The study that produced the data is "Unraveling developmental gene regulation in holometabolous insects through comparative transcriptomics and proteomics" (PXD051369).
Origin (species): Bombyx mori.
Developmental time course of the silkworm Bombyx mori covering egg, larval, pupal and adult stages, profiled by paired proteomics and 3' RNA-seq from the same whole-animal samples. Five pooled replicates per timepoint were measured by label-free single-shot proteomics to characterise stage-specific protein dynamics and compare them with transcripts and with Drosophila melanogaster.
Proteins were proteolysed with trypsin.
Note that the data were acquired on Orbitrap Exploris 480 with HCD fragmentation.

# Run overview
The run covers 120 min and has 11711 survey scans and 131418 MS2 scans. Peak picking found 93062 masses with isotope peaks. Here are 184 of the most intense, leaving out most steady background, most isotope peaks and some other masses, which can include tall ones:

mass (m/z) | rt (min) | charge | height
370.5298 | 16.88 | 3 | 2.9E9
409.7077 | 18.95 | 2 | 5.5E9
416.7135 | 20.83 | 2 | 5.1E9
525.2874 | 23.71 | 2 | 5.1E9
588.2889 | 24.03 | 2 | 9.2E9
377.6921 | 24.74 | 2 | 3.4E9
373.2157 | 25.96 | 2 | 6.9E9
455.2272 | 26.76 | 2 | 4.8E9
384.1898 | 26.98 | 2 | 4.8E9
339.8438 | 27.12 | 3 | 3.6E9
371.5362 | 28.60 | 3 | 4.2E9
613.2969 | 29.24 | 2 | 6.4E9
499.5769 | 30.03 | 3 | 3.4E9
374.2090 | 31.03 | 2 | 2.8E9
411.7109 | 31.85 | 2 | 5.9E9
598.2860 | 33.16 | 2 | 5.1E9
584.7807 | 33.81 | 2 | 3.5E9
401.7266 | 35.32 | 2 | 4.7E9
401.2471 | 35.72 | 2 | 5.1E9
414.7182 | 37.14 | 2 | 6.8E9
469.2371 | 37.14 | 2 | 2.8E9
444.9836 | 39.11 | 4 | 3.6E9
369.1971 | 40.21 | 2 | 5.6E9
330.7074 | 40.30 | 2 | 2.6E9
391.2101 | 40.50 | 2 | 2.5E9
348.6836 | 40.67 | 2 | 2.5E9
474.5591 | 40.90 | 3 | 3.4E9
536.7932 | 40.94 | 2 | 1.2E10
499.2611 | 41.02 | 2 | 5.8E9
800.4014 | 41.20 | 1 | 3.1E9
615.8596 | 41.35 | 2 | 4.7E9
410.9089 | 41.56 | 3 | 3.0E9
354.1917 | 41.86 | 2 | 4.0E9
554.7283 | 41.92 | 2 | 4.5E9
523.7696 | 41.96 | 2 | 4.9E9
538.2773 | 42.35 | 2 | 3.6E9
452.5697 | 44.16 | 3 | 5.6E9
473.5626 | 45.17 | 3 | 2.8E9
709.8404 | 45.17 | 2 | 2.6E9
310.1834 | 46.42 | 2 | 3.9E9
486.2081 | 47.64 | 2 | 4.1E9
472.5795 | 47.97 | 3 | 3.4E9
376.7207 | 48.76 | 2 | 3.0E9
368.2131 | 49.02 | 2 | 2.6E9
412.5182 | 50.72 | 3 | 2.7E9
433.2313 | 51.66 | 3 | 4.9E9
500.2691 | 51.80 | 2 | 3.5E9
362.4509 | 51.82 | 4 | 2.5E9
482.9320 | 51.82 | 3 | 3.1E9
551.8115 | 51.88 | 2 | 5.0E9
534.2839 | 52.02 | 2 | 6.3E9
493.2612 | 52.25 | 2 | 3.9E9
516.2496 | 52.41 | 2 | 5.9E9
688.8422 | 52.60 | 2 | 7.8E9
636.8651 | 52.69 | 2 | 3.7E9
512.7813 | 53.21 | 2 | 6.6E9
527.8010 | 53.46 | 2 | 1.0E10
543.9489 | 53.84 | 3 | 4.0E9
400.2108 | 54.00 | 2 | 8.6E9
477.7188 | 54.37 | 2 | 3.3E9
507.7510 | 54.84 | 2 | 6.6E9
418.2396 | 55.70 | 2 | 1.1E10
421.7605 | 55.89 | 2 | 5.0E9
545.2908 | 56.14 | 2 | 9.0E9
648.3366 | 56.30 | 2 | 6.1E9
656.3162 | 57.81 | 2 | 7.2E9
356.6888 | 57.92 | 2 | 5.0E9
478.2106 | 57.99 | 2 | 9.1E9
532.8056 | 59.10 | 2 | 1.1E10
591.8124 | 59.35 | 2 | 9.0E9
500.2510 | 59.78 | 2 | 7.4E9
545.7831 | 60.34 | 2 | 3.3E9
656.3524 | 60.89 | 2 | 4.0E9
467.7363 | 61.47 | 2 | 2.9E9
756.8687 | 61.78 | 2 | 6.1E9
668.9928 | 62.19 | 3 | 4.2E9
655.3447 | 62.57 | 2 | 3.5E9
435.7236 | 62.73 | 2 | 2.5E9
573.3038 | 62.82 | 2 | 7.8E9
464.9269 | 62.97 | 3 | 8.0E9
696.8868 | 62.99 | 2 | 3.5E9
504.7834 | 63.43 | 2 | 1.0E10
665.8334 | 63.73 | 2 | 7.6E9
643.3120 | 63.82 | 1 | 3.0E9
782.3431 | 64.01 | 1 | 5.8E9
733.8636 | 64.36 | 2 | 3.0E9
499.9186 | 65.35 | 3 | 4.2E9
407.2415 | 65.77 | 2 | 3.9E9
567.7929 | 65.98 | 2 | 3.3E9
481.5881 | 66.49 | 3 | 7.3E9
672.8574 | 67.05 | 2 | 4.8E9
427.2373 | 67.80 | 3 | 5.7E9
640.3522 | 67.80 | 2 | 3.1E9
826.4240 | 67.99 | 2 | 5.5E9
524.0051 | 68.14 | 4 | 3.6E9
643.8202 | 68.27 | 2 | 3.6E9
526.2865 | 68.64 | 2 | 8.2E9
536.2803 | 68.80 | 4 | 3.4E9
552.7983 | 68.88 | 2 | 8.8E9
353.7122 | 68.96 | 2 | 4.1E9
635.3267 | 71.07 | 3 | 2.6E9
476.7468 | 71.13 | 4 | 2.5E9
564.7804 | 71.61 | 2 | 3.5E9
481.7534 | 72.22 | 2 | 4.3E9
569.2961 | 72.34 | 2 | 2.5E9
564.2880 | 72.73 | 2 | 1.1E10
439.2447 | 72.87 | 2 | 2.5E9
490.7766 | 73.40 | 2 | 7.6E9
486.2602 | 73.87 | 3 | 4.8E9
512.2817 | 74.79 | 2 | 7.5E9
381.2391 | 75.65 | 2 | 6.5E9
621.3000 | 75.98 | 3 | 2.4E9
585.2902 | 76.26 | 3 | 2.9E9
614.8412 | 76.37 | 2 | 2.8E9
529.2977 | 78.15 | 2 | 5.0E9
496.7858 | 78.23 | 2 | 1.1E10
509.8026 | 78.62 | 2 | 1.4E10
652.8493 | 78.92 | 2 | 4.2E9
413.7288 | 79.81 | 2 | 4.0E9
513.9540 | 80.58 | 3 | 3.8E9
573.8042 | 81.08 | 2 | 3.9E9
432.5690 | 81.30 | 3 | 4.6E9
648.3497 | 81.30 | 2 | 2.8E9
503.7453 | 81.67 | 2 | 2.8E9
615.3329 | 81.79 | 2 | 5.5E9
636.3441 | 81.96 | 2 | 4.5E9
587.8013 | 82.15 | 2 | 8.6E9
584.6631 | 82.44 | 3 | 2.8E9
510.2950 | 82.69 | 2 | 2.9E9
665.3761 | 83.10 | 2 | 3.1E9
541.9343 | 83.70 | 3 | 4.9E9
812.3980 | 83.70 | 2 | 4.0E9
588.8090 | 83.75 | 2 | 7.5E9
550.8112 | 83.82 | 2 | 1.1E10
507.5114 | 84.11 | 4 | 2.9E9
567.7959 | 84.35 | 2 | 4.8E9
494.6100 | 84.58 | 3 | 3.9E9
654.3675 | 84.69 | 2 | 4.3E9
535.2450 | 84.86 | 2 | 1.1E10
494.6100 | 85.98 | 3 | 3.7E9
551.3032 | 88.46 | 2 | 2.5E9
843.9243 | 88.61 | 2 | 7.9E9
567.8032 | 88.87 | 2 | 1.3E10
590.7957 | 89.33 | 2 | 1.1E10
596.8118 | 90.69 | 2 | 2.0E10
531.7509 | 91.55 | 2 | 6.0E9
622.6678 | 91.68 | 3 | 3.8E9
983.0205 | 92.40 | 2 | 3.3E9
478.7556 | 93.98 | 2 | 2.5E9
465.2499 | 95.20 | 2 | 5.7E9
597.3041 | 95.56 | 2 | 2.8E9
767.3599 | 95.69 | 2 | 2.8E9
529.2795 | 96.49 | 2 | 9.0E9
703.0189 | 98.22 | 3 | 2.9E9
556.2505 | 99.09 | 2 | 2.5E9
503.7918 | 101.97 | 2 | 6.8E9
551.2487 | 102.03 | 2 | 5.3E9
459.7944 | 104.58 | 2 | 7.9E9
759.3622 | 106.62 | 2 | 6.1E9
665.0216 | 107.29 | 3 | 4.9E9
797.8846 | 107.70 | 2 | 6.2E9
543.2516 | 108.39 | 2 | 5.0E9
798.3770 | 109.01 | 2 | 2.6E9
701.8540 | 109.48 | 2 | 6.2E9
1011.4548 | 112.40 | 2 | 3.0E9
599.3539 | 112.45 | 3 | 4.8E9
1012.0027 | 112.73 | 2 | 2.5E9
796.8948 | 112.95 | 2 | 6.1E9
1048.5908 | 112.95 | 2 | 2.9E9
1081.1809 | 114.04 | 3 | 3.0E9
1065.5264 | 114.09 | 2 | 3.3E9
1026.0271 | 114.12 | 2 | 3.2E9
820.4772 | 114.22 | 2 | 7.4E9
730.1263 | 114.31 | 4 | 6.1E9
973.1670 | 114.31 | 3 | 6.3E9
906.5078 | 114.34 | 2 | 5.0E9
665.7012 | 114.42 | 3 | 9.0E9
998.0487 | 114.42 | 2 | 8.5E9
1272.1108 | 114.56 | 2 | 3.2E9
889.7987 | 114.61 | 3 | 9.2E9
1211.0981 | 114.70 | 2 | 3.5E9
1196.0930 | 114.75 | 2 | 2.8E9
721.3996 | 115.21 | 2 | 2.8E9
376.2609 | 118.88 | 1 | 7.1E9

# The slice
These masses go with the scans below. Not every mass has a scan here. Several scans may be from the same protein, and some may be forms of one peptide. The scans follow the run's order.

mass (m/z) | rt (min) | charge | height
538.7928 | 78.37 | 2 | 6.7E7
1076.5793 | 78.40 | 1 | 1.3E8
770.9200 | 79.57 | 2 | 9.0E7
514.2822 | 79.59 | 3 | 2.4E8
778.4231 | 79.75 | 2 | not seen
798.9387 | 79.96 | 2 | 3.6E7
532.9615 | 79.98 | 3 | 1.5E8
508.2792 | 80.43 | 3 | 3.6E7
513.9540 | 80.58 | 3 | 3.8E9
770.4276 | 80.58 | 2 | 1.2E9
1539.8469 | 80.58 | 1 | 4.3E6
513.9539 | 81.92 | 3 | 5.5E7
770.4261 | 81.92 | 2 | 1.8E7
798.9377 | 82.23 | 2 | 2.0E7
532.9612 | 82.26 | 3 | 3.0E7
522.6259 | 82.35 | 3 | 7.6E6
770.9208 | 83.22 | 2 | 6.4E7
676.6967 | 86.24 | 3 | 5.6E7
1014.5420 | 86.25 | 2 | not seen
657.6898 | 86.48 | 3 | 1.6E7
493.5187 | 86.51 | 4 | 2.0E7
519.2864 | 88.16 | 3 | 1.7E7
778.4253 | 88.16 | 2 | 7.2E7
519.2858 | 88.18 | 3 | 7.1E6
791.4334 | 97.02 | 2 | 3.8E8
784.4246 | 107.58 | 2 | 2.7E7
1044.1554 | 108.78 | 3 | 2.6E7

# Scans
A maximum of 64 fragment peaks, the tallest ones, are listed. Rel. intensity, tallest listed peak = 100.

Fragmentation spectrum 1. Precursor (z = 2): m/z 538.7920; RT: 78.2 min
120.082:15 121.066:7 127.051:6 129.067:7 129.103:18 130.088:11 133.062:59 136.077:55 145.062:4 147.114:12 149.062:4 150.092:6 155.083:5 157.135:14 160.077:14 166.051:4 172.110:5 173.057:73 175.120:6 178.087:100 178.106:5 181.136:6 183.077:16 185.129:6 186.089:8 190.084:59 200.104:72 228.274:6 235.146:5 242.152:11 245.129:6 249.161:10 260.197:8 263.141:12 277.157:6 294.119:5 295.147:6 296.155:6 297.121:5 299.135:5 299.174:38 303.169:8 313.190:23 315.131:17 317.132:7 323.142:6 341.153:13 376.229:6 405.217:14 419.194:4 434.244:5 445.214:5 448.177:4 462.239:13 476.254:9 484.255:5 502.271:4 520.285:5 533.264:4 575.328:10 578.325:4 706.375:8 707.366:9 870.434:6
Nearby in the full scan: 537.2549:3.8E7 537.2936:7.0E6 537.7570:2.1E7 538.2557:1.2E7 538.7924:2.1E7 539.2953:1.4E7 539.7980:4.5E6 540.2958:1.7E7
Putative peptide: AQVYIQAIGN
Reliability: 99%
Protein: Vitellogenin (VG, Q27309)
Identified fragments:
ion	m/z
y1 +N	133.062
y2 +G	190.084
y3 +I	303.169
y5 +QA	502.271
b2 +AQ	200.104
b3 +V	299.174
b4 +Y	462.239
b5 +I	575.328
y2-NH3	173.057
b2-NH3	183.077
b4-NH3	445.214
a2	172.110
a4	434.244
AI-CO internal	157.135
AI internal	185.129
VY-CO internal	235.146
IQ internal	242.152
YI-CO internal	249.161
VY internal	263.141
YI internal	277.157
IQA internal	313.190
VYI internal	376.229
YIQ internal	405.217
YIQA internal	476.254
Imm-Y	136.077

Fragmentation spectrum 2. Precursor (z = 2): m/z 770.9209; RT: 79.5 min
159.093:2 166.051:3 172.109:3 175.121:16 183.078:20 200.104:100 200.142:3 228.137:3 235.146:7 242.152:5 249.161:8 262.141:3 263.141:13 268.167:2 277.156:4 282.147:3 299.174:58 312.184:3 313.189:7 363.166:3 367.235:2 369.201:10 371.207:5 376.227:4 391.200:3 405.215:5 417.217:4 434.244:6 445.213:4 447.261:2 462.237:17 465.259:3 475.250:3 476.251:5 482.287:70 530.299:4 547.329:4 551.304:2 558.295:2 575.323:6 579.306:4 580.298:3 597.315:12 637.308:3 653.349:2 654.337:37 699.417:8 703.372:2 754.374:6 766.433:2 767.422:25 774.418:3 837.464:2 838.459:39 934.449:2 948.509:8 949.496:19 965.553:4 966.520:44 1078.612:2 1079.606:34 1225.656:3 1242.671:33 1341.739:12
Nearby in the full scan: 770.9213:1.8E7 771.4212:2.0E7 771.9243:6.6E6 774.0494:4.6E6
Against scan 1, this peptide measures about 464.26 Da heavier. Shared peaks include that scan's b2, b3, b4 and b5. Shifted by that mass: that scan's y1 to 597.315 (y5 here), y2 to 654.337 (y6 here), y3 to 767.422 (y7 here), y5 to 966.520 (y9 here).
Putative peptide: AQVYIQAIGN[Deamidated]LGHR
Reliability: 99%
Protein: Vitellogenin (VG, Q27309)
Identified fragments:
ion	m/z
y1 +R	175.121
y2 +H	312.184
y3 +G	369.201
y4 +L	482.287
y5 +N[Deamidated]	597.315
y6 +G	654.337
y7 +I	767.422
y8 +A	838.459
y9 +Q	966.520
y10 +I	1079.606
y11 +Y	1242.671
y12 +V	1341.739
b2 +AQ	200.104
b3 +V	299.174
b4 +Y	462.237
b5 +I	575.323
b7 +QA	774.418
y4-NH3	465.259
y6-NH3	637.308
y9-NH3	949.496
y9-NH3++	475.250
b2-NH3	183.078
b3-NH3	282.147
b4-NH3	445.213
b5-NH3	558.295
a2	172.109
a4	434.244
a5	547.329
QV-CO internal	200.142
QV internal	228.137
VY-CO internal	235.146
IQ internal	242.152
YI-CO internal	249.161
VY internal	263.141
YI internal	277.156
IQA internal	313.189
VYI internal	376.227
QVY internal	391.200
YIQ internal	405.215
YIQA internal	476.251

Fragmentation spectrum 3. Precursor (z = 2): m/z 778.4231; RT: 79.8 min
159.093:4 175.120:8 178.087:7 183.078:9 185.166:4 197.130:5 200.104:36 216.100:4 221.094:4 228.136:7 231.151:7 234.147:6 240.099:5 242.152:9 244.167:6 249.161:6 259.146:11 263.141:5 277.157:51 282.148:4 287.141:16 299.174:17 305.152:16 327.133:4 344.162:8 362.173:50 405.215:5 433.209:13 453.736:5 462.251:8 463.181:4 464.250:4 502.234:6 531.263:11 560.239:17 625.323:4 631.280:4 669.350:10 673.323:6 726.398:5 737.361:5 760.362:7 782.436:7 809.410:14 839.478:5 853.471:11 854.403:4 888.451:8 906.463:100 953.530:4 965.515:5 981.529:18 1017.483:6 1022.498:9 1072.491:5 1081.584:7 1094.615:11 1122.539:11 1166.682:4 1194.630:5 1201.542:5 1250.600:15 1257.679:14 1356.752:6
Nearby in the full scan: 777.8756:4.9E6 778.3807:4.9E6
Against scan 2, the neutral mass is about 15.00 Da heavier. Shared peaks include scan 2's b2, b3 and y1. Shifted by that mass: that scan's y6 to 669.350, y7 to 782.436, y8 to 853.471, y9 to 981.529, y10 to 1094.615.
Putative peptide: AQVYIQAIGNLGH[Oxidation]R
Reliability: 70%
Protein: Vitellogenin (VG, Q27309), if the peptide is right
Identified fragments:
ion	m/z
y1 +R	175.120
y6	669.350
y7 +I	782.436
y8 +A	853.471
y9 +Q	981.529
y10 +I	1094.615
y11 +Y	1257.679
y12 +V	1356.752
b2 +AQ	200.104
b3 +V	299.174
b2-NH3	183.078
b3-NH3	282.148
AIG internal	242.152
YIQ internal	405.215

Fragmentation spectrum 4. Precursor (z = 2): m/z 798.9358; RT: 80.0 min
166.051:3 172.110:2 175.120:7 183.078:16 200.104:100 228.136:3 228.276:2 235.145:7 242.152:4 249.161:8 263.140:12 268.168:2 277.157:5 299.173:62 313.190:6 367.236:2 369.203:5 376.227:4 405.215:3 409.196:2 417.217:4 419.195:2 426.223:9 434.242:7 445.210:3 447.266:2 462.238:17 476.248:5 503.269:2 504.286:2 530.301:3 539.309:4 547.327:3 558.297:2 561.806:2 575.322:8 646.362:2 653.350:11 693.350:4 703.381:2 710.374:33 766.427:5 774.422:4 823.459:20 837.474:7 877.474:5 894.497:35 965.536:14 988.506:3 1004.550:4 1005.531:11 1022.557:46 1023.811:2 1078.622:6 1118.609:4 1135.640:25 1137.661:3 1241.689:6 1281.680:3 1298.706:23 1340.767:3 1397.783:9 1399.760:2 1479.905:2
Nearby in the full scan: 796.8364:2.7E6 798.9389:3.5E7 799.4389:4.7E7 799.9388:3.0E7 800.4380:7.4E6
Relative to scan 2, this peptide measures about 56.03 Da heavier. The peaks in common include that scan's b2, b3, b4, b5, b7 and y1. Shifted by that mass: scan 2's y5 to 653.350, y6 to 710.374, y7 to 823.459, y8 to 894.497, y9 to 1022.557.
Putative peptide: AQVYIQAIGNLGH[Carbamidomethyl]R
Reliability: 90%
Protein: Vitellogenin (VG, Q27309)
Identified fragments:
ion	m/z
y1 +R	175.120
y2 +H[Carbamidomethyl]	369.203
y3 +G	426.223
y4 +L	539.309
y5 +N	653.350
y6 +G	710.374
y7 +I	823.459
y8 +A	894.497
y9 +Q	1022.557
y10 +I	1135.640
y11 +Y	1298.706
y12 +V	1397.783
b2 +AQ	200.104
b3 +V	299.173
b4 +Y	462.238
b5 +I	575.322
b6 +Q	703.381
b7 +A	774.422
y3-NH3	409.196
y6-NH3	693.350
y8-NH3	877.474
y9-NH3	1005.531
y9-NH3++	503.269
y10-NH3	1118.609
y11-NH3	1281.680
b2-NH3	183.078
b4-NH3	445.210
b5-NH3	558.297
a2	172.110
a4	434.242
a5	547.327
QV internal	228.136
VY-CO internal	235.145
IQ internal	242.152
YI-CO internal	249.161
VY internal	263.140
YI internal	277.157
IQA internal	313.190
VYI internal	376.227
YIQ internal	405.215
QVYI internal	504.286

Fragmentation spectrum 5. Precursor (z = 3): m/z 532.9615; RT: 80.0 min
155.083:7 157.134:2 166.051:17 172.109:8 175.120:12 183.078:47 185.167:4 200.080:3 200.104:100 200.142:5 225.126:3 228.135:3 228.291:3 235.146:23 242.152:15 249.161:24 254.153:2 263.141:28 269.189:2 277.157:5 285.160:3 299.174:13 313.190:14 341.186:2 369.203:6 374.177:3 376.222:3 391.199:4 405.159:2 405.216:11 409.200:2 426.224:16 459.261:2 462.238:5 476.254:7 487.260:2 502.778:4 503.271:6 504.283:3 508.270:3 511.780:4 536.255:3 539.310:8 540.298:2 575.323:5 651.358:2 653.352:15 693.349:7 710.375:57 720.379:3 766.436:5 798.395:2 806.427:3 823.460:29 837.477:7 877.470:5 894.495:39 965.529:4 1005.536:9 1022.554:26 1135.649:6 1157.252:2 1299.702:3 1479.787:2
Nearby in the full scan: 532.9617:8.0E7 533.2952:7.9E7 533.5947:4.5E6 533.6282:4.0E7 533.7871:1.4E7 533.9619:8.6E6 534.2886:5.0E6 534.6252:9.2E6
The same neutral mass as scan 4, in a different charge state and at about the same time. Shared peaks include that scan's y3, y4, y5, y6, y7, y8, y9 and y10.
Putative peptide: AQVYIQAIGNLGH[Carbamidomethyl]R
Reliability: 90%
Protein: Vitellogenin (VG, Q27309)
Identified fragments:
ion	m/z
y1 +R	175.120
y2 +H[Carbamidomethyl]	369.203
y3 +G	426.224
y4 +L	539.310
y5 +N	653.352
y6 +G	710.375
y7 +I	823.460
y8 +A	894.495
y9 +Q	1022.554
y9++	511.780
y10 +I	1135.649
b2 +AQ	200.104
b3 +V	299.174
b4 +Y	462.238
b5 +I	575.323
y3-NH3	409.200
y6-NH3	693.349
y7-NH3	806.427
y8-NH3	877.470
y9-NH3	1005.536
y9-NH3++	503.271
b2-NH3	183.078
a2	172.109
QV-CO internal	200.142
QV internal	228.135
VY-CO internal	235.146
IQ internal	242.152
YI-CO internal	249.161
VY internal	263.141
YI internal	277.157
IGN internal	285.160
IQA internal	313.190
QVY internal	391.199
YIQ internal	405.216
YIQA internal	476.254
QVYI internal	504.283

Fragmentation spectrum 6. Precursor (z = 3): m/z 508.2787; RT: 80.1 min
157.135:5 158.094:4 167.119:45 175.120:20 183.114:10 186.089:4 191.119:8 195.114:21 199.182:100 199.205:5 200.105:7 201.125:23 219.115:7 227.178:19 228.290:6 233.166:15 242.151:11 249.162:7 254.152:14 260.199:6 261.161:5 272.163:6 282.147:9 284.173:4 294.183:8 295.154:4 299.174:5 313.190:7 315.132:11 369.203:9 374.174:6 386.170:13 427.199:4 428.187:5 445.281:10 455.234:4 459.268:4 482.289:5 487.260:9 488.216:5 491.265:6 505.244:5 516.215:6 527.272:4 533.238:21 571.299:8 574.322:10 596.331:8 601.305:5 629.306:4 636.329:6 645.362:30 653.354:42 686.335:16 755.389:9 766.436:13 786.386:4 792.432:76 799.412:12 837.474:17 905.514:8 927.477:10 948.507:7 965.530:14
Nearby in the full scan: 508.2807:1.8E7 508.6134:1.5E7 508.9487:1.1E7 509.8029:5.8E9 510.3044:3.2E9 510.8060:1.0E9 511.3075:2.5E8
Putative peptide: none found

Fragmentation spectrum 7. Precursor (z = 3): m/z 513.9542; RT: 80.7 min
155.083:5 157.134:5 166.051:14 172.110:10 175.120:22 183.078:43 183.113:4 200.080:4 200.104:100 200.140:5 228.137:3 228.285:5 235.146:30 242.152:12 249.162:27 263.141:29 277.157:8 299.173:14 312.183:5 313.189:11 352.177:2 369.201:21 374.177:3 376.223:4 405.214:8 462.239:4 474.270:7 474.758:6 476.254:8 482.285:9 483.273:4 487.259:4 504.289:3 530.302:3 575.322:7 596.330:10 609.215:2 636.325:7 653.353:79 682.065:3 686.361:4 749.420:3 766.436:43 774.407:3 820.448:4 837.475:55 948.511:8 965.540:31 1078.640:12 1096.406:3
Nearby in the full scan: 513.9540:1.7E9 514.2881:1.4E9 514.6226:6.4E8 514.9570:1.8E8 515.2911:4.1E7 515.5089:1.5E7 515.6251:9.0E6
Against scan 4, this peptide measures about 57.02 Da lighter. Recurring here: that scan's b2, b3, b4, b5 and y1. Shifted by that mass: that scan's y2 to 312.183, y3 to 369.201, y4 to 482.285, y5 to 596.330, y6 to 653.353.
Putative peptide: AQVYIQAIGNLGHR
Reliability: 99%
Protein: Vitellogenin (VG, Q27309)
Identified fragments:
ion	m/z
y1 +R	175.120
y2 +H	312.183
y3 +G	369.201
y4 +L	482.285
y5 +N	596.330
y6 +G	653.353
y7 +I	766.436
y8 +A	837.475
y9 +Q	965.540
y9++	483.273
b2 +AQ	200.104
b3 +V	299.173
b4 +Y	462.239
b5 +I	575.322
y3-NH3	352.177
y6-NH3	636.325
y8-NH3	820.448
y9-NH3	948.511
y9-NH3++	474.758
b2-NH3	183.078
b6-NH3	686.361
a2	172.110
QV-CO internal	200.140
QV internal	228.137
VY-CO internal	235.146
IQ internal	242.152
YI-CO internal	249.162
VY internal	263.141
YI internal	277.157
IQA internal	313.189
VYI internal	376.223
YIQ internal	405.214
YIQA internal	476.254

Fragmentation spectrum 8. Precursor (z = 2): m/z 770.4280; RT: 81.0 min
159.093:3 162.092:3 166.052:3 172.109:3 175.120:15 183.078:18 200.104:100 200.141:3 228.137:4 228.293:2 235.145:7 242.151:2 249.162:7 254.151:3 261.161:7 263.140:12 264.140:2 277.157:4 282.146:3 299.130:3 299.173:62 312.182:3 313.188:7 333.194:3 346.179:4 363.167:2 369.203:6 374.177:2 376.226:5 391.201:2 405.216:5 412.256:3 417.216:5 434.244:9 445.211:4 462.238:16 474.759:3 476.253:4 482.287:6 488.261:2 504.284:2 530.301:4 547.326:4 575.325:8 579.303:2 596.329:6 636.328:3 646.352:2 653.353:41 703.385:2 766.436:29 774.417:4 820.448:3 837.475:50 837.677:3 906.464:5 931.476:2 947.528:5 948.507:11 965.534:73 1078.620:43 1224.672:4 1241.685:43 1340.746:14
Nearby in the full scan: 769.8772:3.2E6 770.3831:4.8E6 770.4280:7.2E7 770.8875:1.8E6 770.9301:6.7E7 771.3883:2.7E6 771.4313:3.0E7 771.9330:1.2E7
The same neutral mass as scan 7, at another charge and at about the same time. The peaks in common include that scan's y2, y3, y4, y5, y6, y7, y8 and y9.
Putative peptide: AQVYIQAIGNLGHR
Reliability: 99%
Protein: Vitellogenin (VG, Q27309)
Identified fragments:
ion	m/z
y1 +R	175.120
y2 +H	312.182
y3 +G	369.203
y4 +L	482.287
y5 +N	596.329
y6 +G	653.353
y7 +I	766.436
y8 +A	837.475
y9 +Q	965.534
y10 +I	1078.620
y11 +Y	1241.685
y12 +V	1340.746
b2 +AQ	200.104
b3 +V	299.173
b4 +Y	462.238
b5 +I	575.325
b6 +Q	703.385
b7 +A	774.417
y5-NH3	579.303
y6-NH3	636.328
y8-NH3	820.448
y9-NH3	948.507
y9-NH3++	474.759
b2-NH3	183.078
b3-NH3	282.146
b4-NH3	445.211
a2	172.109
a4	434.244
a5	547.326
QV-CO internal	200.141
QV internal	228.137
VY-CO internal	235.145
IQ internal	242.151
YI-CO internal	249.162
VY internal	263.140
YI internal	277.157
IQA internal	313.188
VYI internal	376.226
QVY internal	391.201
YIQ internal	405.216
YIQA internal	476.253
QVYI internal	504.284

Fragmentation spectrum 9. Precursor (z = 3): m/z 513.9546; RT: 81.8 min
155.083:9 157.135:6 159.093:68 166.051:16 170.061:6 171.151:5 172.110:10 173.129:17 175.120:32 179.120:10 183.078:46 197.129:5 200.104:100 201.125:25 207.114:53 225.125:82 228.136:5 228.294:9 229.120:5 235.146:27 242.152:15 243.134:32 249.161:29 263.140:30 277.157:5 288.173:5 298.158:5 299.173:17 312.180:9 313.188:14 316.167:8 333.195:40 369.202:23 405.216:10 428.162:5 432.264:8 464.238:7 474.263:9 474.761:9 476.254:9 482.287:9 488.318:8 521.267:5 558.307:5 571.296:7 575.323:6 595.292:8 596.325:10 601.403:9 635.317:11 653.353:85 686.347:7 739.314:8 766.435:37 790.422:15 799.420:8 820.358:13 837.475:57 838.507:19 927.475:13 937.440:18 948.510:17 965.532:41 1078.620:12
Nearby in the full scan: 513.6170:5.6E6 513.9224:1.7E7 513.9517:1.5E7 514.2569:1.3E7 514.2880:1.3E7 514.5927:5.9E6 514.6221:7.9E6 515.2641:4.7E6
Same neutral mass as scan 8, at another charge. Shared peaks include scan 8's y3, y4, y5, y6, y7, y8, y9 and y10.
Putative peptide: AQVYIQAIGNLGHR
Reliability: 99%
Protein: Vitellogenin (VG, Q27309)
Identified fragments:
ion	m/z
y1 +R	175.120
y2 +H	312.180
y3 +G	369.202
y4 +L	482.287
y5 +N	596.325
y6 +G	653.353
y7 +I	766.435
y8 +A	837.475
y9 +Q	965.532
y10 +I	1078.620
b2 +AQ	200.104
b3 +V	299.173
b5 +YI	575.323
y9-NH3	948.510
y9-NH3++	474.761
b2-NH3	183.078
a2	172.110
QV internal	228.136
VY-CO internal	235.146
IQ internal	242.152
YI-CO internal	249.161
VY internal	263.140
YI internal	277.157
IQA internal	313.188
YIQ internal	405.216
YIQA internal	476.254

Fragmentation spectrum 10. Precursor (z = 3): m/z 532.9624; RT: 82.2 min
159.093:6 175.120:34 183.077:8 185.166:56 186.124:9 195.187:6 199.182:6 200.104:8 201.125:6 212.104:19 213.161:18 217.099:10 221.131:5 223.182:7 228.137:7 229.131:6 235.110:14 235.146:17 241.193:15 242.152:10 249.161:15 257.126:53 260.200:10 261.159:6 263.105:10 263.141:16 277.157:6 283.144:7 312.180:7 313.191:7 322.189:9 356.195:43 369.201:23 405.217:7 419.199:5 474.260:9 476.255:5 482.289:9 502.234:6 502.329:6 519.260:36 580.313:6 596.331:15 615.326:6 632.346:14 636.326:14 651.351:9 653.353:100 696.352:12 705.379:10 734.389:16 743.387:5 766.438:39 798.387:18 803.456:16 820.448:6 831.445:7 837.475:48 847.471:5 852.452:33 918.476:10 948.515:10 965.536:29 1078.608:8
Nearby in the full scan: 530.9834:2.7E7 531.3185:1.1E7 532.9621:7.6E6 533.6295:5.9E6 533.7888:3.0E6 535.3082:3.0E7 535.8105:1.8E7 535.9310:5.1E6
Against scan 9, this peptide measures about 57.02 Da heavier. Recurring here: scan 9's y2, y3, y4, y5, y6, y7, y8 and y9. Moved by the same mass: that scan's b2 to 257.126, b3 to 356.195, b5 to 632.346.
Putative peptide: [Carbamidomethyl]-AQVYIQAIGNLGHR
Reliability: 75%
Protein: Vitellogenin (VG, Q27309), if the peptide is right
Identified fragments:
ion	m/z
y1 +R	175.120
y2 +H	312.180
y3 +G	369.201
y4 +L	482.289
y5 +N	596.331
y6 +G	653.353
y7 +I	766.438
y8 +A	837.475
y9 +Q	965.536
b2 +[Carbamidomethyl]-AQ	257.126
b3 +V	356.195
b4 +Y	519.260
b5 +I	632.346
b7 +QA	831.445
y6-NH3	636.326
y8-NH3	820.448
y9-NH3	948.515
b4-NH3	502.234
a2	229.131
QA internal	200.104
QV internal	228.137
VY-CO internal	235.146
IQ internal	242.152
YI-CO internal	249.161
VY internal	263.141
YI internal	277.157
IQA internal	313.191
YIQ internal	405.217
YIQA internal	476.255

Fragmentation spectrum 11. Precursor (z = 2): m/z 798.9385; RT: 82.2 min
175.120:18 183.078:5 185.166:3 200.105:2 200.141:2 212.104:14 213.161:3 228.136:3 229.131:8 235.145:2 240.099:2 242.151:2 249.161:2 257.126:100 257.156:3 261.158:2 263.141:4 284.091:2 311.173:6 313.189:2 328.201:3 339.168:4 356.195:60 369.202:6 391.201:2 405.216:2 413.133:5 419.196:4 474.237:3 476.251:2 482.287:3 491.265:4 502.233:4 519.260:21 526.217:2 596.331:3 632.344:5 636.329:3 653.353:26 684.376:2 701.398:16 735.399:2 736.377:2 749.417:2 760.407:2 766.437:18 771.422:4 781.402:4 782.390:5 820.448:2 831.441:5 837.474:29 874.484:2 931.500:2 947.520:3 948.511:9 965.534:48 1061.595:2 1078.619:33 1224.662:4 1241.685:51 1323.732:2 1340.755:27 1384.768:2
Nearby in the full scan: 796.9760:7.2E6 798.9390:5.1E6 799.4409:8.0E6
Against scan 9, this peptide measures about 57.02 Da heavier. Shared peaks include that scan's y3, y4, y5, y6, y7, y8, y9 and y10. Shifted by that mass: that scan's b2 to 257.126, b3 to 356.195, b5 to 632.344.
Putative peptide: [Carbamidomethyl]-AQVYIQAIGNLGHR
Reliability: 70%
Protein: Vitellogenin (VG, Q27309), if the peptide is right
Identified fragments:
ion	m/z
y1 +R	175.120
y3 +GH	369.202
y4 +L	482.287
y5 +N	596.331
y6 +G	653.353
y7 +I	766.437
y8 +A	837.474
y9 +Q	965.534
y10 +I	1078.619
y11 +Y	1241.685
y12 +V	1340.755
b2 +[Carbamidomethyl]-AQ	257.126
b3 +V	356.195
b4 +Y	519.260
b5 +I	632.344
b6 +Q	760.407
b7 +A	831.441
y6-NH3	636.329
y7-NH3	749.417
y8-NH3	820.448
y9-NH3	948.511
y10-NH3	1061.595
y11-NH3	1224.662
y12-NH3	1323.732
b2-NH3	240.099
b3-NH3	339.168
b4-NH3	502.233
a2	229.131
a3	328.201
a4	491.265
QA internal	200.105
QV-CO internal	200.141
QV internal	228.136
VY-CO internal	235.145
IQ internal	242.151
VY internal	263.141
IQA internal	313.189
QVY internal	391.201
YIQ internal	405.216
YIQA internal	476.251

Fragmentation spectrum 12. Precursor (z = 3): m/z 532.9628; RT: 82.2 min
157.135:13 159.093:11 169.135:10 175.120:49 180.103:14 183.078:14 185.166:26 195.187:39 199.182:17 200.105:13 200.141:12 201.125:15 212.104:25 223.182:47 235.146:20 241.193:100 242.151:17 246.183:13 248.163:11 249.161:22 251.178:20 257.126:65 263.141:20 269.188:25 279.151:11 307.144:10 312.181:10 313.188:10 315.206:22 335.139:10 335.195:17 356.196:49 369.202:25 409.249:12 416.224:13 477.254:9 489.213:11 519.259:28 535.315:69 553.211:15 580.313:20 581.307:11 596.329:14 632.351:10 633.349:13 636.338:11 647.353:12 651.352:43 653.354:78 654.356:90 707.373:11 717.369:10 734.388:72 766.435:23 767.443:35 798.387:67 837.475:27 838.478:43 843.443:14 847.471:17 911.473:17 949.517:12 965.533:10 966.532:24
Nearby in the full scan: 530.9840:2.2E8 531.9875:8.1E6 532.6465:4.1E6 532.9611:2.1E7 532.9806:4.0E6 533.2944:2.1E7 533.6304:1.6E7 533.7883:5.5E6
Against scan 9, this peptide measures about 57.02 Da heavier. Shared peaks include that scan's y1, y2, y3, y5, y6, y7, y8 and y9. Shifted by that mass: scan 9's b2 to 257.126, b3 to 356.196, b5 to 632.351.
Putative peptide: [Carbamidomethyl]-AQVYIQAIGNLGHR
Reliability: 75%
Protein: Vitellogenin (VG, Q27309), if the peptide is right
Identified fragments:
ion	m/z
y1 +R	175.120
y2 +H	312.181
y3 +G	369.202
y5 +NL	596.329
y6 +G	653.354
y7 +I	766.435
y8 +A	837.475
y9 +Q	965.533
b2 +[Carbamidomethyl]-AQ	257.126
b3 +V	356.196
b4 +Y	519.259
b5 +I	632.351
AIG internal	242.151
IQA internal	313.188

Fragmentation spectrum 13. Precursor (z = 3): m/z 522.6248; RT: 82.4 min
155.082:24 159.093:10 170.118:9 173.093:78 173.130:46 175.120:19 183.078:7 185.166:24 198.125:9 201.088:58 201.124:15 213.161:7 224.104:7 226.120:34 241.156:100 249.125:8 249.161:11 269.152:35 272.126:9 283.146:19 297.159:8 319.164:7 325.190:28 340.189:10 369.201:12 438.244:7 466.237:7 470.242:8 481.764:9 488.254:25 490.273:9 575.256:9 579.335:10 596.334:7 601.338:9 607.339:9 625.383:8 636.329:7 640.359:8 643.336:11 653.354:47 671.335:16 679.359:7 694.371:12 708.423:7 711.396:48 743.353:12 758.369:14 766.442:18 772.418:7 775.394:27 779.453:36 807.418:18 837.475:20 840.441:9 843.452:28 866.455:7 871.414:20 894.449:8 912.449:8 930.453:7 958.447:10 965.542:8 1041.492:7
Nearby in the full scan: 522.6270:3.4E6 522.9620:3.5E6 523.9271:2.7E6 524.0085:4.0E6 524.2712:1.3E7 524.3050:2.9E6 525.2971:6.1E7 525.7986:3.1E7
Compared with scan 9, this peptide measures about 26.01 Da heavier. Shared peaks include that scan's y1, y3, y5, y6, y7, y8 and y9. Moved by the same mass: scan 9's b2 to 226.120, b3 to 325.190, b5 to 601.338.
Putative peptide: [Delta:H(2)C(2)]-AQVYIQAIGNLGHR
Reliability: 85%
Protein: Vitellogenin (VG, Q27309)
Identified fragments:
ion	m/z
y1 +R	175.120
y3 +GH	369.201
y5 +NL	596.334
y6 +G	653.354
y7 +I	766.442
y8 +A	837.475
y9 +Q	965.542
y13+++	490.273
b2 +[Delta:H(2)C(2)]-AQ	226.120
b3 +V	325.190
b4 +Y	488.254
b5 +I	601.338
y6-NH3	636.329
b4-H2O	470.242
b6-H2O	711.396
a2	198.125

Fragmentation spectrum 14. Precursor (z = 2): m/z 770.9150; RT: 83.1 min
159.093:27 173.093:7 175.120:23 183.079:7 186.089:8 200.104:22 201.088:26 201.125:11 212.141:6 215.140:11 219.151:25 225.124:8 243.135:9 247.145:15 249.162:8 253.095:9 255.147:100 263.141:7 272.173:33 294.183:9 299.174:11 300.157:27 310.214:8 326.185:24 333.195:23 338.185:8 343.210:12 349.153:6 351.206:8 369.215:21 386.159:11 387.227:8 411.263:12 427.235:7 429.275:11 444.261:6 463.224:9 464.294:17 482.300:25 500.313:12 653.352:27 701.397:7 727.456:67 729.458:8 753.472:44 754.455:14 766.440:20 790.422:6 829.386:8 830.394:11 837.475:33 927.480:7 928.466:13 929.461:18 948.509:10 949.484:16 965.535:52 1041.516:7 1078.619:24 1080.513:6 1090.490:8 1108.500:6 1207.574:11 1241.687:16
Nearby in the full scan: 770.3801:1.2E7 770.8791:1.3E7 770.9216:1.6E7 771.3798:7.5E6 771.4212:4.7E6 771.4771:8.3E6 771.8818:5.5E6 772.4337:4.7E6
Relative to scan 9, this peptide measures about 0.97 Da heavier. The peaks in common include that scan's y1, y6, y7, y8, y9 and y10.
Putative peptide: AQ[Deamidated]VYIQAIGNLGHR
Reliability: 85%
Protein: Vitellogenin (VG, Q27309)
Identified fragments:
ion	m/z
y1 +R	175.120
y6	653.352
y7 +I	766.440
y8 +A	837.475
y9 +Q	965.535
y10 +I	1078.619
y11 +Y	1241.687
b2 +AQ[Deamidated]	201.088
b3 +V	300.157
b4 +Y	463.224
y9-NH3	948.509
b2-H2O	183.079
a2	173.093

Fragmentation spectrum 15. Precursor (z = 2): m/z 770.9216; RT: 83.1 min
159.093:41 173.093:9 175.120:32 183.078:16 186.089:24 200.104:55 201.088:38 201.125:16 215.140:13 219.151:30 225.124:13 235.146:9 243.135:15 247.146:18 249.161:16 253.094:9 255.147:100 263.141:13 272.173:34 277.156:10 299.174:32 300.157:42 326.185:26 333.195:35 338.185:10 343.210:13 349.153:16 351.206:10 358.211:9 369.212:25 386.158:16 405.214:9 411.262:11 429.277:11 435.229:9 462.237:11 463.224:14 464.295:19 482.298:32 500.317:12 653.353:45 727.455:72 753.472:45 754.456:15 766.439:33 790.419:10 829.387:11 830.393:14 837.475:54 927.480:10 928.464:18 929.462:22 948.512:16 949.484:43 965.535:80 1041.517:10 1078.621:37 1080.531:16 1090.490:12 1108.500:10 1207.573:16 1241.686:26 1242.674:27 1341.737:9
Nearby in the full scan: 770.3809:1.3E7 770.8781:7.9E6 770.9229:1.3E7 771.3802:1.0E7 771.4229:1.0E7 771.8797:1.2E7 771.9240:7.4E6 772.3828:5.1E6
Putative peptide: AQ[Deamidated]VYIQAIGNLGHR
Reliability: 25%
Not ruled out: AQVYIQAIGNLGHR isolated at M+1 (10%)
Either deamidation, or the instrument picked a heavier isotope.
Protein: Vitellogenin (VG, Q27309), if the peptide is right
Identified fragments, taking the likeliest candidate:
ion	m/z
y1 +R	175.120
y6	653.353
y7 +I	766.439
y8 +A	837.475
y9 +Q	965.535
y10 +I	1078.621
y11 +Y	1241.686
b2 +AQ[Deamidated]	201.088
b3 +V	300.157
b4 +Y	463.224
y9-NH3	948.512
b2-H2O	183.078
a2	173.093
a4	435.229
YIQ internal	405.214

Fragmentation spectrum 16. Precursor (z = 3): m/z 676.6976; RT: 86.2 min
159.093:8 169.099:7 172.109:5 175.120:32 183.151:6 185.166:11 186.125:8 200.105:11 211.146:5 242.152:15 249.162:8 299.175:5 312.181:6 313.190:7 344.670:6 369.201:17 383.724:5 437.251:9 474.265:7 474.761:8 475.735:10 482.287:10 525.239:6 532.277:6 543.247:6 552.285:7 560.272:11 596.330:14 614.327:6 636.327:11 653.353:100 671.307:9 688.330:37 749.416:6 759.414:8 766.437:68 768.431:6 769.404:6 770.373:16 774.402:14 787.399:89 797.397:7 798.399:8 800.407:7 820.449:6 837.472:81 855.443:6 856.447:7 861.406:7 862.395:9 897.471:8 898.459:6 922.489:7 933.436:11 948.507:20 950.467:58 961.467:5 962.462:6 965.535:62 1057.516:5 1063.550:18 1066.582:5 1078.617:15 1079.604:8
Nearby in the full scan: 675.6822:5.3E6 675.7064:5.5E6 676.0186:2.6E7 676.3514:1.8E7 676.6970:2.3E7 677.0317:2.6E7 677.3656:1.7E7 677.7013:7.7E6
Against scan 9, the neutral mass is about 488.23 Da heavier. Shared peaks include scan 9's y3, y4, y5, y6, y7, y8, y9 and y10. Moved by the same mass: that scan's b2 to 688.330 (b6 here), b3 to 787.399 (b7 here), b5 to 1063.550 (b9 here).
Putative peptide: DSTK[Carbamidomethyl]AQVYIQAIGNLGHR
Reliability: 55%
Not ruled out: [Carbamidomethyl]-DSTKAQVYIQAIGNLGHR (5%); D[Carbamidomethyl]STKAQVYIQAIGNLGHR (5%)
Too few site-determining ions to place the modification firmly.
Protein: Vitellogenin (VG, Q27309), if the peptide is right
Identified fragments, taking the likeliest candidate:
ion	m/z
y1 +R	175.120
y2 +H	312.181
y3 +G	369.201
y4 +L	482.287
y5 +N	596.330
y6 +G	653.353
y7 +I	766.437
y7++	383.724
y8 +A	837.472
y9 +Q	965.535
y10 +I	1078.617
b5	560.272
b6 +Q	688.330
b6++	344.670
b7 +V	787.399
b8 +Y	950.467
b8++	475.735
b9 +I	1063.550
b9++	532.277
y6-NH3	636.327
y7-NH3	749.416
y8-NH3	820.449
y9-NH3	948.507
y9-NH3++	474.761
b5-NH3	543.247
b6-NH3	671.307
b7-NH3	770.373
b8-NH3	933.436
AQ-CO internal	172.109
AQ internal	200.105
IQ internal	242.152
AQV internal	299.175
IQA internal	313.190

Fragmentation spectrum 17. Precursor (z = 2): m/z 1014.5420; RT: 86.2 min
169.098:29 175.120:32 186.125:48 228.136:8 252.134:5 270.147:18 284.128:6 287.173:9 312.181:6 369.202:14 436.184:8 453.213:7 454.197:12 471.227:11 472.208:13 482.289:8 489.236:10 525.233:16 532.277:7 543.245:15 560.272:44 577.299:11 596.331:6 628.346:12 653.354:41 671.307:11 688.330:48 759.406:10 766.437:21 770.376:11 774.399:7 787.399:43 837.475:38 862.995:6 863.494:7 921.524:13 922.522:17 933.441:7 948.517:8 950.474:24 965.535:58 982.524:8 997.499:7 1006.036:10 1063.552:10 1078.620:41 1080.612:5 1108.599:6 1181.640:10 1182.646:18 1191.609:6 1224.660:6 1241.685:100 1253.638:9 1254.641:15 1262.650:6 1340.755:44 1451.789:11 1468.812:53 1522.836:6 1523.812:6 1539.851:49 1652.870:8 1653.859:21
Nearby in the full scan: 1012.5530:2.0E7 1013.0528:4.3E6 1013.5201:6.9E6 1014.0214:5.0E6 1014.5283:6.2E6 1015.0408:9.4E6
Relative to scan 9, the neutral mass is about 488.23 Da heavier. The peaks in common include scan 9's y3, y4, y5, y6, y7, y8, y9 and y10. Moved by the same mass: scan 9's b2 to 688.330 (b6 here), b3 to 787.399 (b7 here), b5 to 1063.552 (b9 here).
Putative peptide: DSTK[Carbamidomethyl]AQVYIQAIGNLGHR
Reliability: 65%
Not ruled out: [Carbamidomethyl]-DSTKAQVYIQAIGNLGHR (10%)
Too few site-determining ions to place the modification firmly.
Protein: Vitellogenin (VG, Q27309), if the peptide is right
Identified fragments, taking the likeliest candidate:
ion	m/z
y1 +R	175.120
y2 +H	312.181
y3 +G	369.202
y4 +L	482.289
y5 +N	596.331
y6 +G	653.354
y7 +I	766.437
y8 +A	837.475
y9 +Q	965.535
y10 +I	1078.620
y11 +Y	1241.685
y12 +V	1340.755
y13 +Q	1468.812
y14 +A	1539.851
y15++ +K[Carbamidomethyl]	862.995
b4	489.236
b5 +A	560.272
b6 +Q	688.330
b7 +V	787.399
b8 +Y	950.474
b9 +I	1063.552
b9++	532.277
b10 +Q	1191.609
b11 +A	1262.650
y9-NH3	948.517
y11-NH3	1224.660
y13-NH3	1451.789
y14-NH3	1522.836
b4-H2O	471.227
b4-NH3	472.208
b5-NH3	543.245
b6-NH3	671.307
b7-NH3	770.376
b8-NH3	933.441
a7	759.406
precursor-NH3++	1006.036
QV internal	228.136
TK[Carbamidomethyl] internal	287.173
y15++ isotope	863.494

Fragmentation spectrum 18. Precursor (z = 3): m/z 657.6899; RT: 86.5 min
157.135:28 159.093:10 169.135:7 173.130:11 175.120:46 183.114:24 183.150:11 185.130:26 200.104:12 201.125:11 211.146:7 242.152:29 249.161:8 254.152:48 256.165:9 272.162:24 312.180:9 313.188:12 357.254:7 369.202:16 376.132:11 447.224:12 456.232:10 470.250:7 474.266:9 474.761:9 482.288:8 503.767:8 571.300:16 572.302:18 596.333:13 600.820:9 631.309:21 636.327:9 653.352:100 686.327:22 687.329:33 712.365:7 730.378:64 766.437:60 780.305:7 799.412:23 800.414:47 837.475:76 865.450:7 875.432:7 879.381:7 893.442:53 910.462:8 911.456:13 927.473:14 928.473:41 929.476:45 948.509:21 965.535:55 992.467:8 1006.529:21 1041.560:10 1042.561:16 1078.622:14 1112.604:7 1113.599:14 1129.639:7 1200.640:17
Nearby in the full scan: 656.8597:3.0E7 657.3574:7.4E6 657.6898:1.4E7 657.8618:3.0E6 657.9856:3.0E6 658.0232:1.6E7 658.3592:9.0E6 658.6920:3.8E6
Compared with scan 9, this peptide measures about 431.21 Da heavier. The peaks in common include scan 9's y3, y4, y5, y6, y7, y8, y9 and y10. Moved by the same mass: that scan's b2 to 631.309 (b6 here), b3 to 730.378 (b7 here), b5 to 1006.529 (b9 here).
Putative peptide: DSTKAQVYIQAIGNLGHR
Reliability: 99%
Protein: Vitellogenin (VG, Q27309)
Identified fragments:
ion	m/z
y1 +R	175.120
y2 +H	312.180
y3 +G	369.202
y4 +L	482.288
y5 +N	596.333
y6 +G	653.352
y7 +I	766.437
y8 +A	837.475
y9 +Q	965.535
y10 +I	1078.622
b6	631.309
b7 +V	730.378
b8 +Y	893.442
b8++	447.224
b9 +I	1006.529
b9++	503.767
y6-NH3	636.327
y9-NH3	948.509
y9-NH3++	474.761
b7-H2O	712.365
b8-H2O	875.432
a8	865.450
AI-CO internal	157.135
AI internal	185.130
AQ internal	200.104
IQ internal	242.152
IQA internal	313.188

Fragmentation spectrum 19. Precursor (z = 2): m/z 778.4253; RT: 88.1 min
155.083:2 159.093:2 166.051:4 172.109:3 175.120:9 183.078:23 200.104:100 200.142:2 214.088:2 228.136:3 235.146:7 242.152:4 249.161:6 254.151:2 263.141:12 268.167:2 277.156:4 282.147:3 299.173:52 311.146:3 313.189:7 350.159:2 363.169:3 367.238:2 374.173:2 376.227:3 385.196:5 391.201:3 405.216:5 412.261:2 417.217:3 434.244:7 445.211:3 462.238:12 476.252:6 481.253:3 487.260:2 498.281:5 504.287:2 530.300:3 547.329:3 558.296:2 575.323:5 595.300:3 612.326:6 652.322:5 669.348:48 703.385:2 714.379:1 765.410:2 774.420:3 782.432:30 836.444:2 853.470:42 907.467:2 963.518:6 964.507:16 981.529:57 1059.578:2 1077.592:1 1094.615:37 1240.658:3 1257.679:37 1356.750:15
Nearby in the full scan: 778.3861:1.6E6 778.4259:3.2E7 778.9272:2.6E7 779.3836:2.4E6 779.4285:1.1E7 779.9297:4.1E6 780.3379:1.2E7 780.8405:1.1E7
Compared with scan 9, the neutral mass is about 15.99 Da heavier. Shared peaks include scan 9's b2, b3, b5 and y1. Shifted by that mass: that scan's y3 to 385.196, y4 to 498.281, y5 to 612.326, y6 to 669.348, y7 to 782.432.
Putative peptide: AQVYIQAIGNLGH[Oxidation]R
Reliability: 75%
Protein: Vitellogenin (VG, Q27309), if the peptide is right
Identified fragments:
ion	m/z
y1 +R	175.120
y3 +GH[Oxidation]	385.196
y4 +L	498.281
y5 +N	612.326
y6 +G	669.348
y7 +I	782.432
y8 +A	853.470
y9 +Q	981.529
y10 +I	1094.615
y11 +Y	1257.679
y12 +V	1356.750
b2 +AQ	200.104
b3 +V	299.173
b4 +Y	462.238
b5 +I	575.323
b6 +Q	703.385
b7 +A	774.420
y2-NH3	311.146
y4-NH3	481.253
y5-NH3	595.300
y6-NH3	652.322
y7-NH3	765.410
y8-NH3	836.444
y9-NH3	964.507
y10-NH3	1077.592
y11-NH3	1240.658
b2-NH3	183.078
b3-NH3	282.147
b4-NH3	445.211
b5-NH3	558.296
a2	172.109
a4	434.244
a5	547.329
QV-CO internal	200.142
QV internal	228.136
VY-CO internal	235.146
IQ internal	242.152
YI-CO internal	249.161
VY internal	263.141
YI internal	277.156
IQA internal	313.189
VYI internal	376.227
QVY internal	391.201
YIQ internal	405.216
YIQA internal	476.252
QVYI internal	504.287

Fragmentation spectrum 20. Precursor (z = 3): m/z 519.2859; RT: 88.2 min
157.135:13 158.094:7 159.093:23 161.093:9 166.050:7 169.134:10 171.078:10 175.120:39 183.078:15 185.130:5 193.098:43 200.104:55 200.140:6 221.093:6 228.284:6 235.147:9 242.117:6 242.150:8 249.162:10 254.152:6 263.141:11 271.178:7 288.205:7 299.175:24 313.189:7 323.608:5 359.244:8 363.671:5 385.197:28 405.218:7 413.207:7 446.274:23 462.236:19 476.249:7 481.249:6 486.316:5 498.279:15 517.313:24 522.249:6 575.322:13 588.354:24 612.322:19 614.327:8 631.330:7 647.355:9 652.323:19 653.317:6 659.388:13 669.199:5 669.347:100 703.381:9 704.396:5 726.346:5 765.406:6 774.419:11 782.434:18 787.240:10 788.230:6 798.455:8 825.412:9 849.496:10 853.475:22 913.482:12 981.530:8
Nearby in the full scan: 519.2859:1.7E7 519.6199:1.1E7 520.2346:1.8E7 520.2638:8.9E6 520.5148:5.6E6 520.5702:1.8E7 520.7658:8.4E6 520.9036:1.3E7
Compared with scan 9, the neutral mass is about 15.99 Da heavier. Recurring here: scan 9's b2, b3, b5 and y1. Shifted by that mass: that scan's y3 to 385.197, y4 to 498.279, y5 to 612.322, y6 to 669.347, y7 to 782.434.
Putative peptide: AQVYIQAIGNLGH[Oxidation]R
Reliability: 75%
Protein: Vitellogenin (VG, Q27309), if the peptide is right
Identified fragments:
ion	m/z
y1 +R	175.120
y3 +GH[Oxidation]	385.197
y3++	193.098
y4 +L	498.279
y5 +N	612.322
y6 +G	669.347
y7 +I	782.434
y8 +A	853.475
y9 +Q	981.530
b2 +AQ	200.104
b3 +V	299.175
b4 +Y	462.236
b5 +I	575.322
b6 +Q	703.381
b7 +A	774.419
y1-NH3	158.094
y4-NH3	481.249
y6-NH3	652.323
y7-NH3	765.406
b2-NH3	183.078
a3	271.178
AI-CO internal	157.135
AI internal	185.130
VY-CO internal	235.147
IQ internal	242.150
VY internal	263.141
IQA internal	313.189
YIQ internal	405.218

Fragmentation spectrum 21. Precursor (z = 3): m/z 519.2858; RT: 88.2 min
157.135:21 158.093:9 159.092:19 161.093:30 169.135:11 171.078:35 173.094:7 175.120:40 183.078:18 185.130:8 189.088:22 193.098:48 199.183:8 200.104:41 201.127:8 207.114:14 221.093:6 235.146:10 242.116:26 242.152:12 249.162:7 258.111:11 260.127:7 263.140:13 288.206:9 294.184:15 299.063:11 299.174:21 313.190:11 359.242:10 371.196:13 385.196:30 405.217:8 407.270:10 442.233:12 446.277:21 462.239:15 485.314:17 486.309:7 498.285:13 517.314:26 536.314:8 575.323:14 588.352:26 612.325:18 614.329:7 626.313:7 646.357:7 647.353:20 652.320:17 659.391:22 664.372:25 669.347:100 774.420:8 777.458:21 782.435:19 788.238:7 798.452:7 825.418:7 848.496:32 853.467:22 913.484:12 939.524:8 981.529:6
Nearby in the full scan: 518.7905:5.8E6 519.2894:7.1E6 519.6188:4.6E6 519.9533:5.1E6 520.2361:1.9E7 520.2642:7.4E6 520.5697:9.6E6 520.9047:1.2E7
Relative to scan 9, the neutral mass is about 15.99 Da heavier. Recurring here: scan 9's b2, b3, b5 and y1. Shifted by that mass: that scan's y3 to 385.196, y4 to 498.285, y5 to 612.325, y6 to 669.347, y7 to 782.435.
Putative peptide: AQVYIQAIGNLGH[Oxidation]R
Reliability: 75%
Protein: Vitellogenin (VG, Q27309), if the peptide is right
Identified fragments:
ion	m/z
y1 +R	175.120
y3 +GH[Oxidation]	385.196
y4 +L	498.285
y5 +N	612.325
y6 +G	669.347
y7 +I	782.435
y8 +A	853.467
y9 +Q	981.529
b2 +AQ	200.104
b3 +V	299.174
b4 +Y	462.239
b5 +I	575.323
b7 +QA	774.420
y1-NH3	158.093
y6-NH3	652.320
b2-NH3	183.078
AI-CO internal	157.135
AI internal	185.130
VY-CO internal	235.146
IQ internal	242.152
VY internal	263.140
IQA internal	313.190
YIQ internal	405.217

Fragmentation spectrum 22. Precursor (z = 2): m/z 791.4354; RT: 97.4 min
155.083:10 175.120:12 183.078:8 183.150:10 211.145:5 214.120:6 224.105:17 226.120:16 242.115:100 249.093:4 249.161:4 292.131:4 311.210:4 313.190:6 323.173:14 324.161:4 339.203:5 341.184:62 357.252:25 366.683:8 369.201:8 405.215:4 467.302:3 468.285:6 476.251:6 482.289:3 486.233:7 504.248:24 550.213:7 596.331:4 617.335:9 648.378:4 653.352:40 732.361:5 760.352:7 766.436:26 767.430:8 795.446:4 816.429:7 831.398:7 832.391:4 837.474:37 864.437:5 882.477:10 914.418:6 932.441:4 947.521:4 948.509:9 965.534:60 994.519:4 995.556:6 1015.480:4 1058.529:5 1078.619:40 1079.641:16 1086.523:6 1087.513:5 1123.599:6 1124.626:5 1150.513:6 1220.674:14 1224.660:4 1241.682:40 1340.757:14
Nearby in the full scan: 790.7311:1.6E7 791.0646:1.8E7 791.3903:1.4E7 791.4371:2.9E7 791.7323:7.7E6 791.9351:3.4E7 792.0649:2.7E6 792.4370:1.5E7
Relative to scan 9, the neutral mass is about 42.01 Da heavier. Shared peaks include that scan's y3, y4, y5, y6, y7, y8, y9 and y10. Moved by the same mass: that scan's b2 to 242.115, b3 to 341.184, b5 to 617.335.
Putative peptide: [Acetyl]-AQVYIQAIGNLGHR
Reliability: 80%
Protein: Vitellogenin (VG, Q27309), if the peptide is right
Identified fragments:
ion	m/z
y1 +R	175.120
y3 +GH	369.201
y4 +L	482.289
y5 +N	596.331
y6 +G	653.352
y7 +I	766.436
y8 +A	837.474
y9 +Q	965.534
y10 +I	1078.619
y11 +Y	1241.682
y12 +V	1340.757
b2 +[Acetyl]-AQ	242.115
b3 +V	341.184
b4 +Y	504.248
b5 +I	617.335
b7 +QA	816.429
y9-NH3	948.509
y11-NH3	1224.660
b2-H2O	224.105
b3-H2O	323.173
b3-NH3	324.161
b4-H2O	486.233
a2	214.120
a3	313.190
a4	476.251
YIQ internal	405.215

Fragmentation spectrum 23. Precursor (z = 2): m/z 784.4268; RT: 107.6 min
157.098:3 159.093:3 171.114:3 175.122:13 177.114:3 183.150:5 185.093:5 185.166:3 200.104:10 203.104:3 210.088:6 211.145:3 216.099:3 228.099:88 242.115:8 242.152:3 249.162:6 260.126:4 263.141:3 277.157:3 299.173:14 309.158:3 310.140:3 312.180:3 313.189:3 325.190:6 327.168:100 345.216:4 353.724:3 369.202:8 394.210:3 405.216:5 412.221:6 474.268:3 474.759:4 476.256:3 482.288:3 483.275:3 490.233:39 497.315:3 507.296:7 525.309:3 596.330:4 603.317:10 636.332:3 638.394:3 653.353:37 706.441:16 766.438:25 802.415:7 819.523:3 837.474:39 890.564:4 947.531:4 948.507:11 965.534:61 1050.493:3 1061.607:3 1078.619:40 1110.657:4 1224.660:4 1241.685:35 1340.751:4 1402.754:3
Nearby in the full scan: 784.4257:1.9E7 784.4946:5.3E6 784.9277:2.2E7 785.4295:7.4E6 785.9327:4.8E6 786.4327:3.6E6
Against scan 9, the neutral mass is about 28.00 Da heavier. Recurring here: that scan's y3, y4, y5, y6, y7, y8, y9 and y10. Moved by the same mass: scan 9's b2 to 228.099, b3 to 327.168, b5 to 603.317.
Putative peptide: [Formyl]-AQVYIQAIGNLGHR
Reliability: 90%
Protein: Vitellogenin (VG, Q27309)
Identified fragments:
ion	m/z
y1 +R	175.122
y2 +H	312.180
y3 +G	369.202
y4 +L	482.288
y5 +N	596.330
y6 +G	653.353
y7 +I	766.438
y8 +A	837.474
y9 +Q	965.534
y9++	483.275
y10 +I	1078.619
y11 +Y	1241.685
y12 +V	1340.751
b2 +[Formyl]-AQ	228.099
b3 +V	327.168
b4 +Y	490.233
b5 +I	603.317
b7 +QA	802.415
y6-NH3	636.332
y9-NH3	948.507
y9-NH3++	474.759
y11-NH3	1224.660
b2-H2O	210.088
b3-H2O	309.158
b3-NH3	310.140
a2	200.104
a3	299.173
IG internal	171.114
IQ internal	242.152
YI-CO internal	249.162
VY internal	263.141
YI internal	277.157
IQA internal	313.189
YIQ internal	405.216
YIQA internal	476.256

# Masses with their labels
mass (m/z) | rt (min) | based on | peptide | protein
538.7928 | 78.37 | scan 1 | AQVYIQAIGN | VG
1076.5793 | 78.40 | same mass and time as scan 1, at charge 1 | AQVYIQAIGN | VG
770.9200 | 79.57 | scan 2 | AQVYIQAIGN[Deamidated]LGHR | VG
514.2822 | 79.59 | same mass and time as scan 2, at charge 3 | AQVYIQAIGN[Deamidated]LGHR | VG
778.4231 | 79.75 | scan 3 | AQVYIQAIGNLGH[Oxidation]R (uncertain) | VG, if the peptide is right
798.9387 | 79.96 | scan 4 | AQVYIQAIGNLGH[Carbamidomethyl]R | VG
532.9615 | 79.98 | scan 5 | AQVYIQAIGNLGH[Carbamidomethyl]R | VG
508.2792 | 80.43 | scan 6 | no label | -
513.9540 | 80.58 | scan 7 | AQVYIQAIGNLGHR | VG
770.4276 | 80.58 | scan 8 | AQVYIQAIGNLGHR | VG
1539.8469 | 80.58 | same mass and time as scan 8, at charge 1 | AQVYIQAIGNLGHR | VG
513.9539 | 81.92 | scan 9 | AQVYIQAIGNLGHR | VG
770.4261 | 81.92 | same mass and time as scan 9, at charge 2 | AQVYIQAIGNLGHR | VG
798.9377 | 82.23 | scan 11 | [Carbamidomethyl]-AQVYIQAIGNLGHR (uncertain) | VG, if the peptide is right
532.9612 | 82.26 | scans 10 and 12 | [Carbamidomethyl]-AQVYIQAIGNLGHR (uncertain) | VG, if the peptide is right
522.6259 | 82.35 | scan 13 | [Delta:H(2)C(2)]-AQVYIQAIGNLGHR | VG
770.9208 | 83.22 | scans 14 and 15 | AQ[Deamidated]VYIQAIGNLGHR | VG
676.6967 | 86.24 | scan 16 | DSTK[Carbamidomethyl]AQVYIQAIGNLGHR (uncertain) | VG, if the peptide is right
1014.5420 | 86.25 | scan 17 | DSTK[Carbamidomethyl]AQVYIQAIGNLGHR (uncertain) | VG, if the peptide is right
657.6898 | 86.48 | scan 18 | DSTKAQVYIQAIGNLGHR | VG
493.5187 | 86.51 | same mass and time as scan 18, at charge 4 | DSTKAQVYIQAIGNLGHR | VG
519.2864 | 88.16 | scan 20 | AQVYIQAIGNLGH[Oxidation]R (uncertain) | VG, if the peptide is right
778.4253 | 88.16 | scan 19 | AQVYIQAIGNLGH[Oxidation]R (uncertain) | VG, if the peptide is right
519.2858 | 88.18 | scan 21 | AQVYIQAIGNLGH[Oxidation]R (uncertain) | VG, if the peptide is right
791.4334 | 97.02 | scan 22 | [Acetyl]-AQVYIQAIGNLGHR (uncertain) | VG, if the peptide is right
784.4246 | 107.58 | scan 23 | [Formyl]-AQVYIQAIGNLGHR | VG
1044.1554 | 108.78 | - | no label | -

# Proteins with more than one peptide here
- Scans 1, 2, 4, 5, 7, 8, 9, 13, 14, 18 and 23: 3 peptides of Vitellogenin (VG, Q27309). These scans cover residues 630-647 of its 1782 residues. Scans 3, 10, 11, 12, 15, 16, 17, 19, 20, 21 and 22 may belong here too.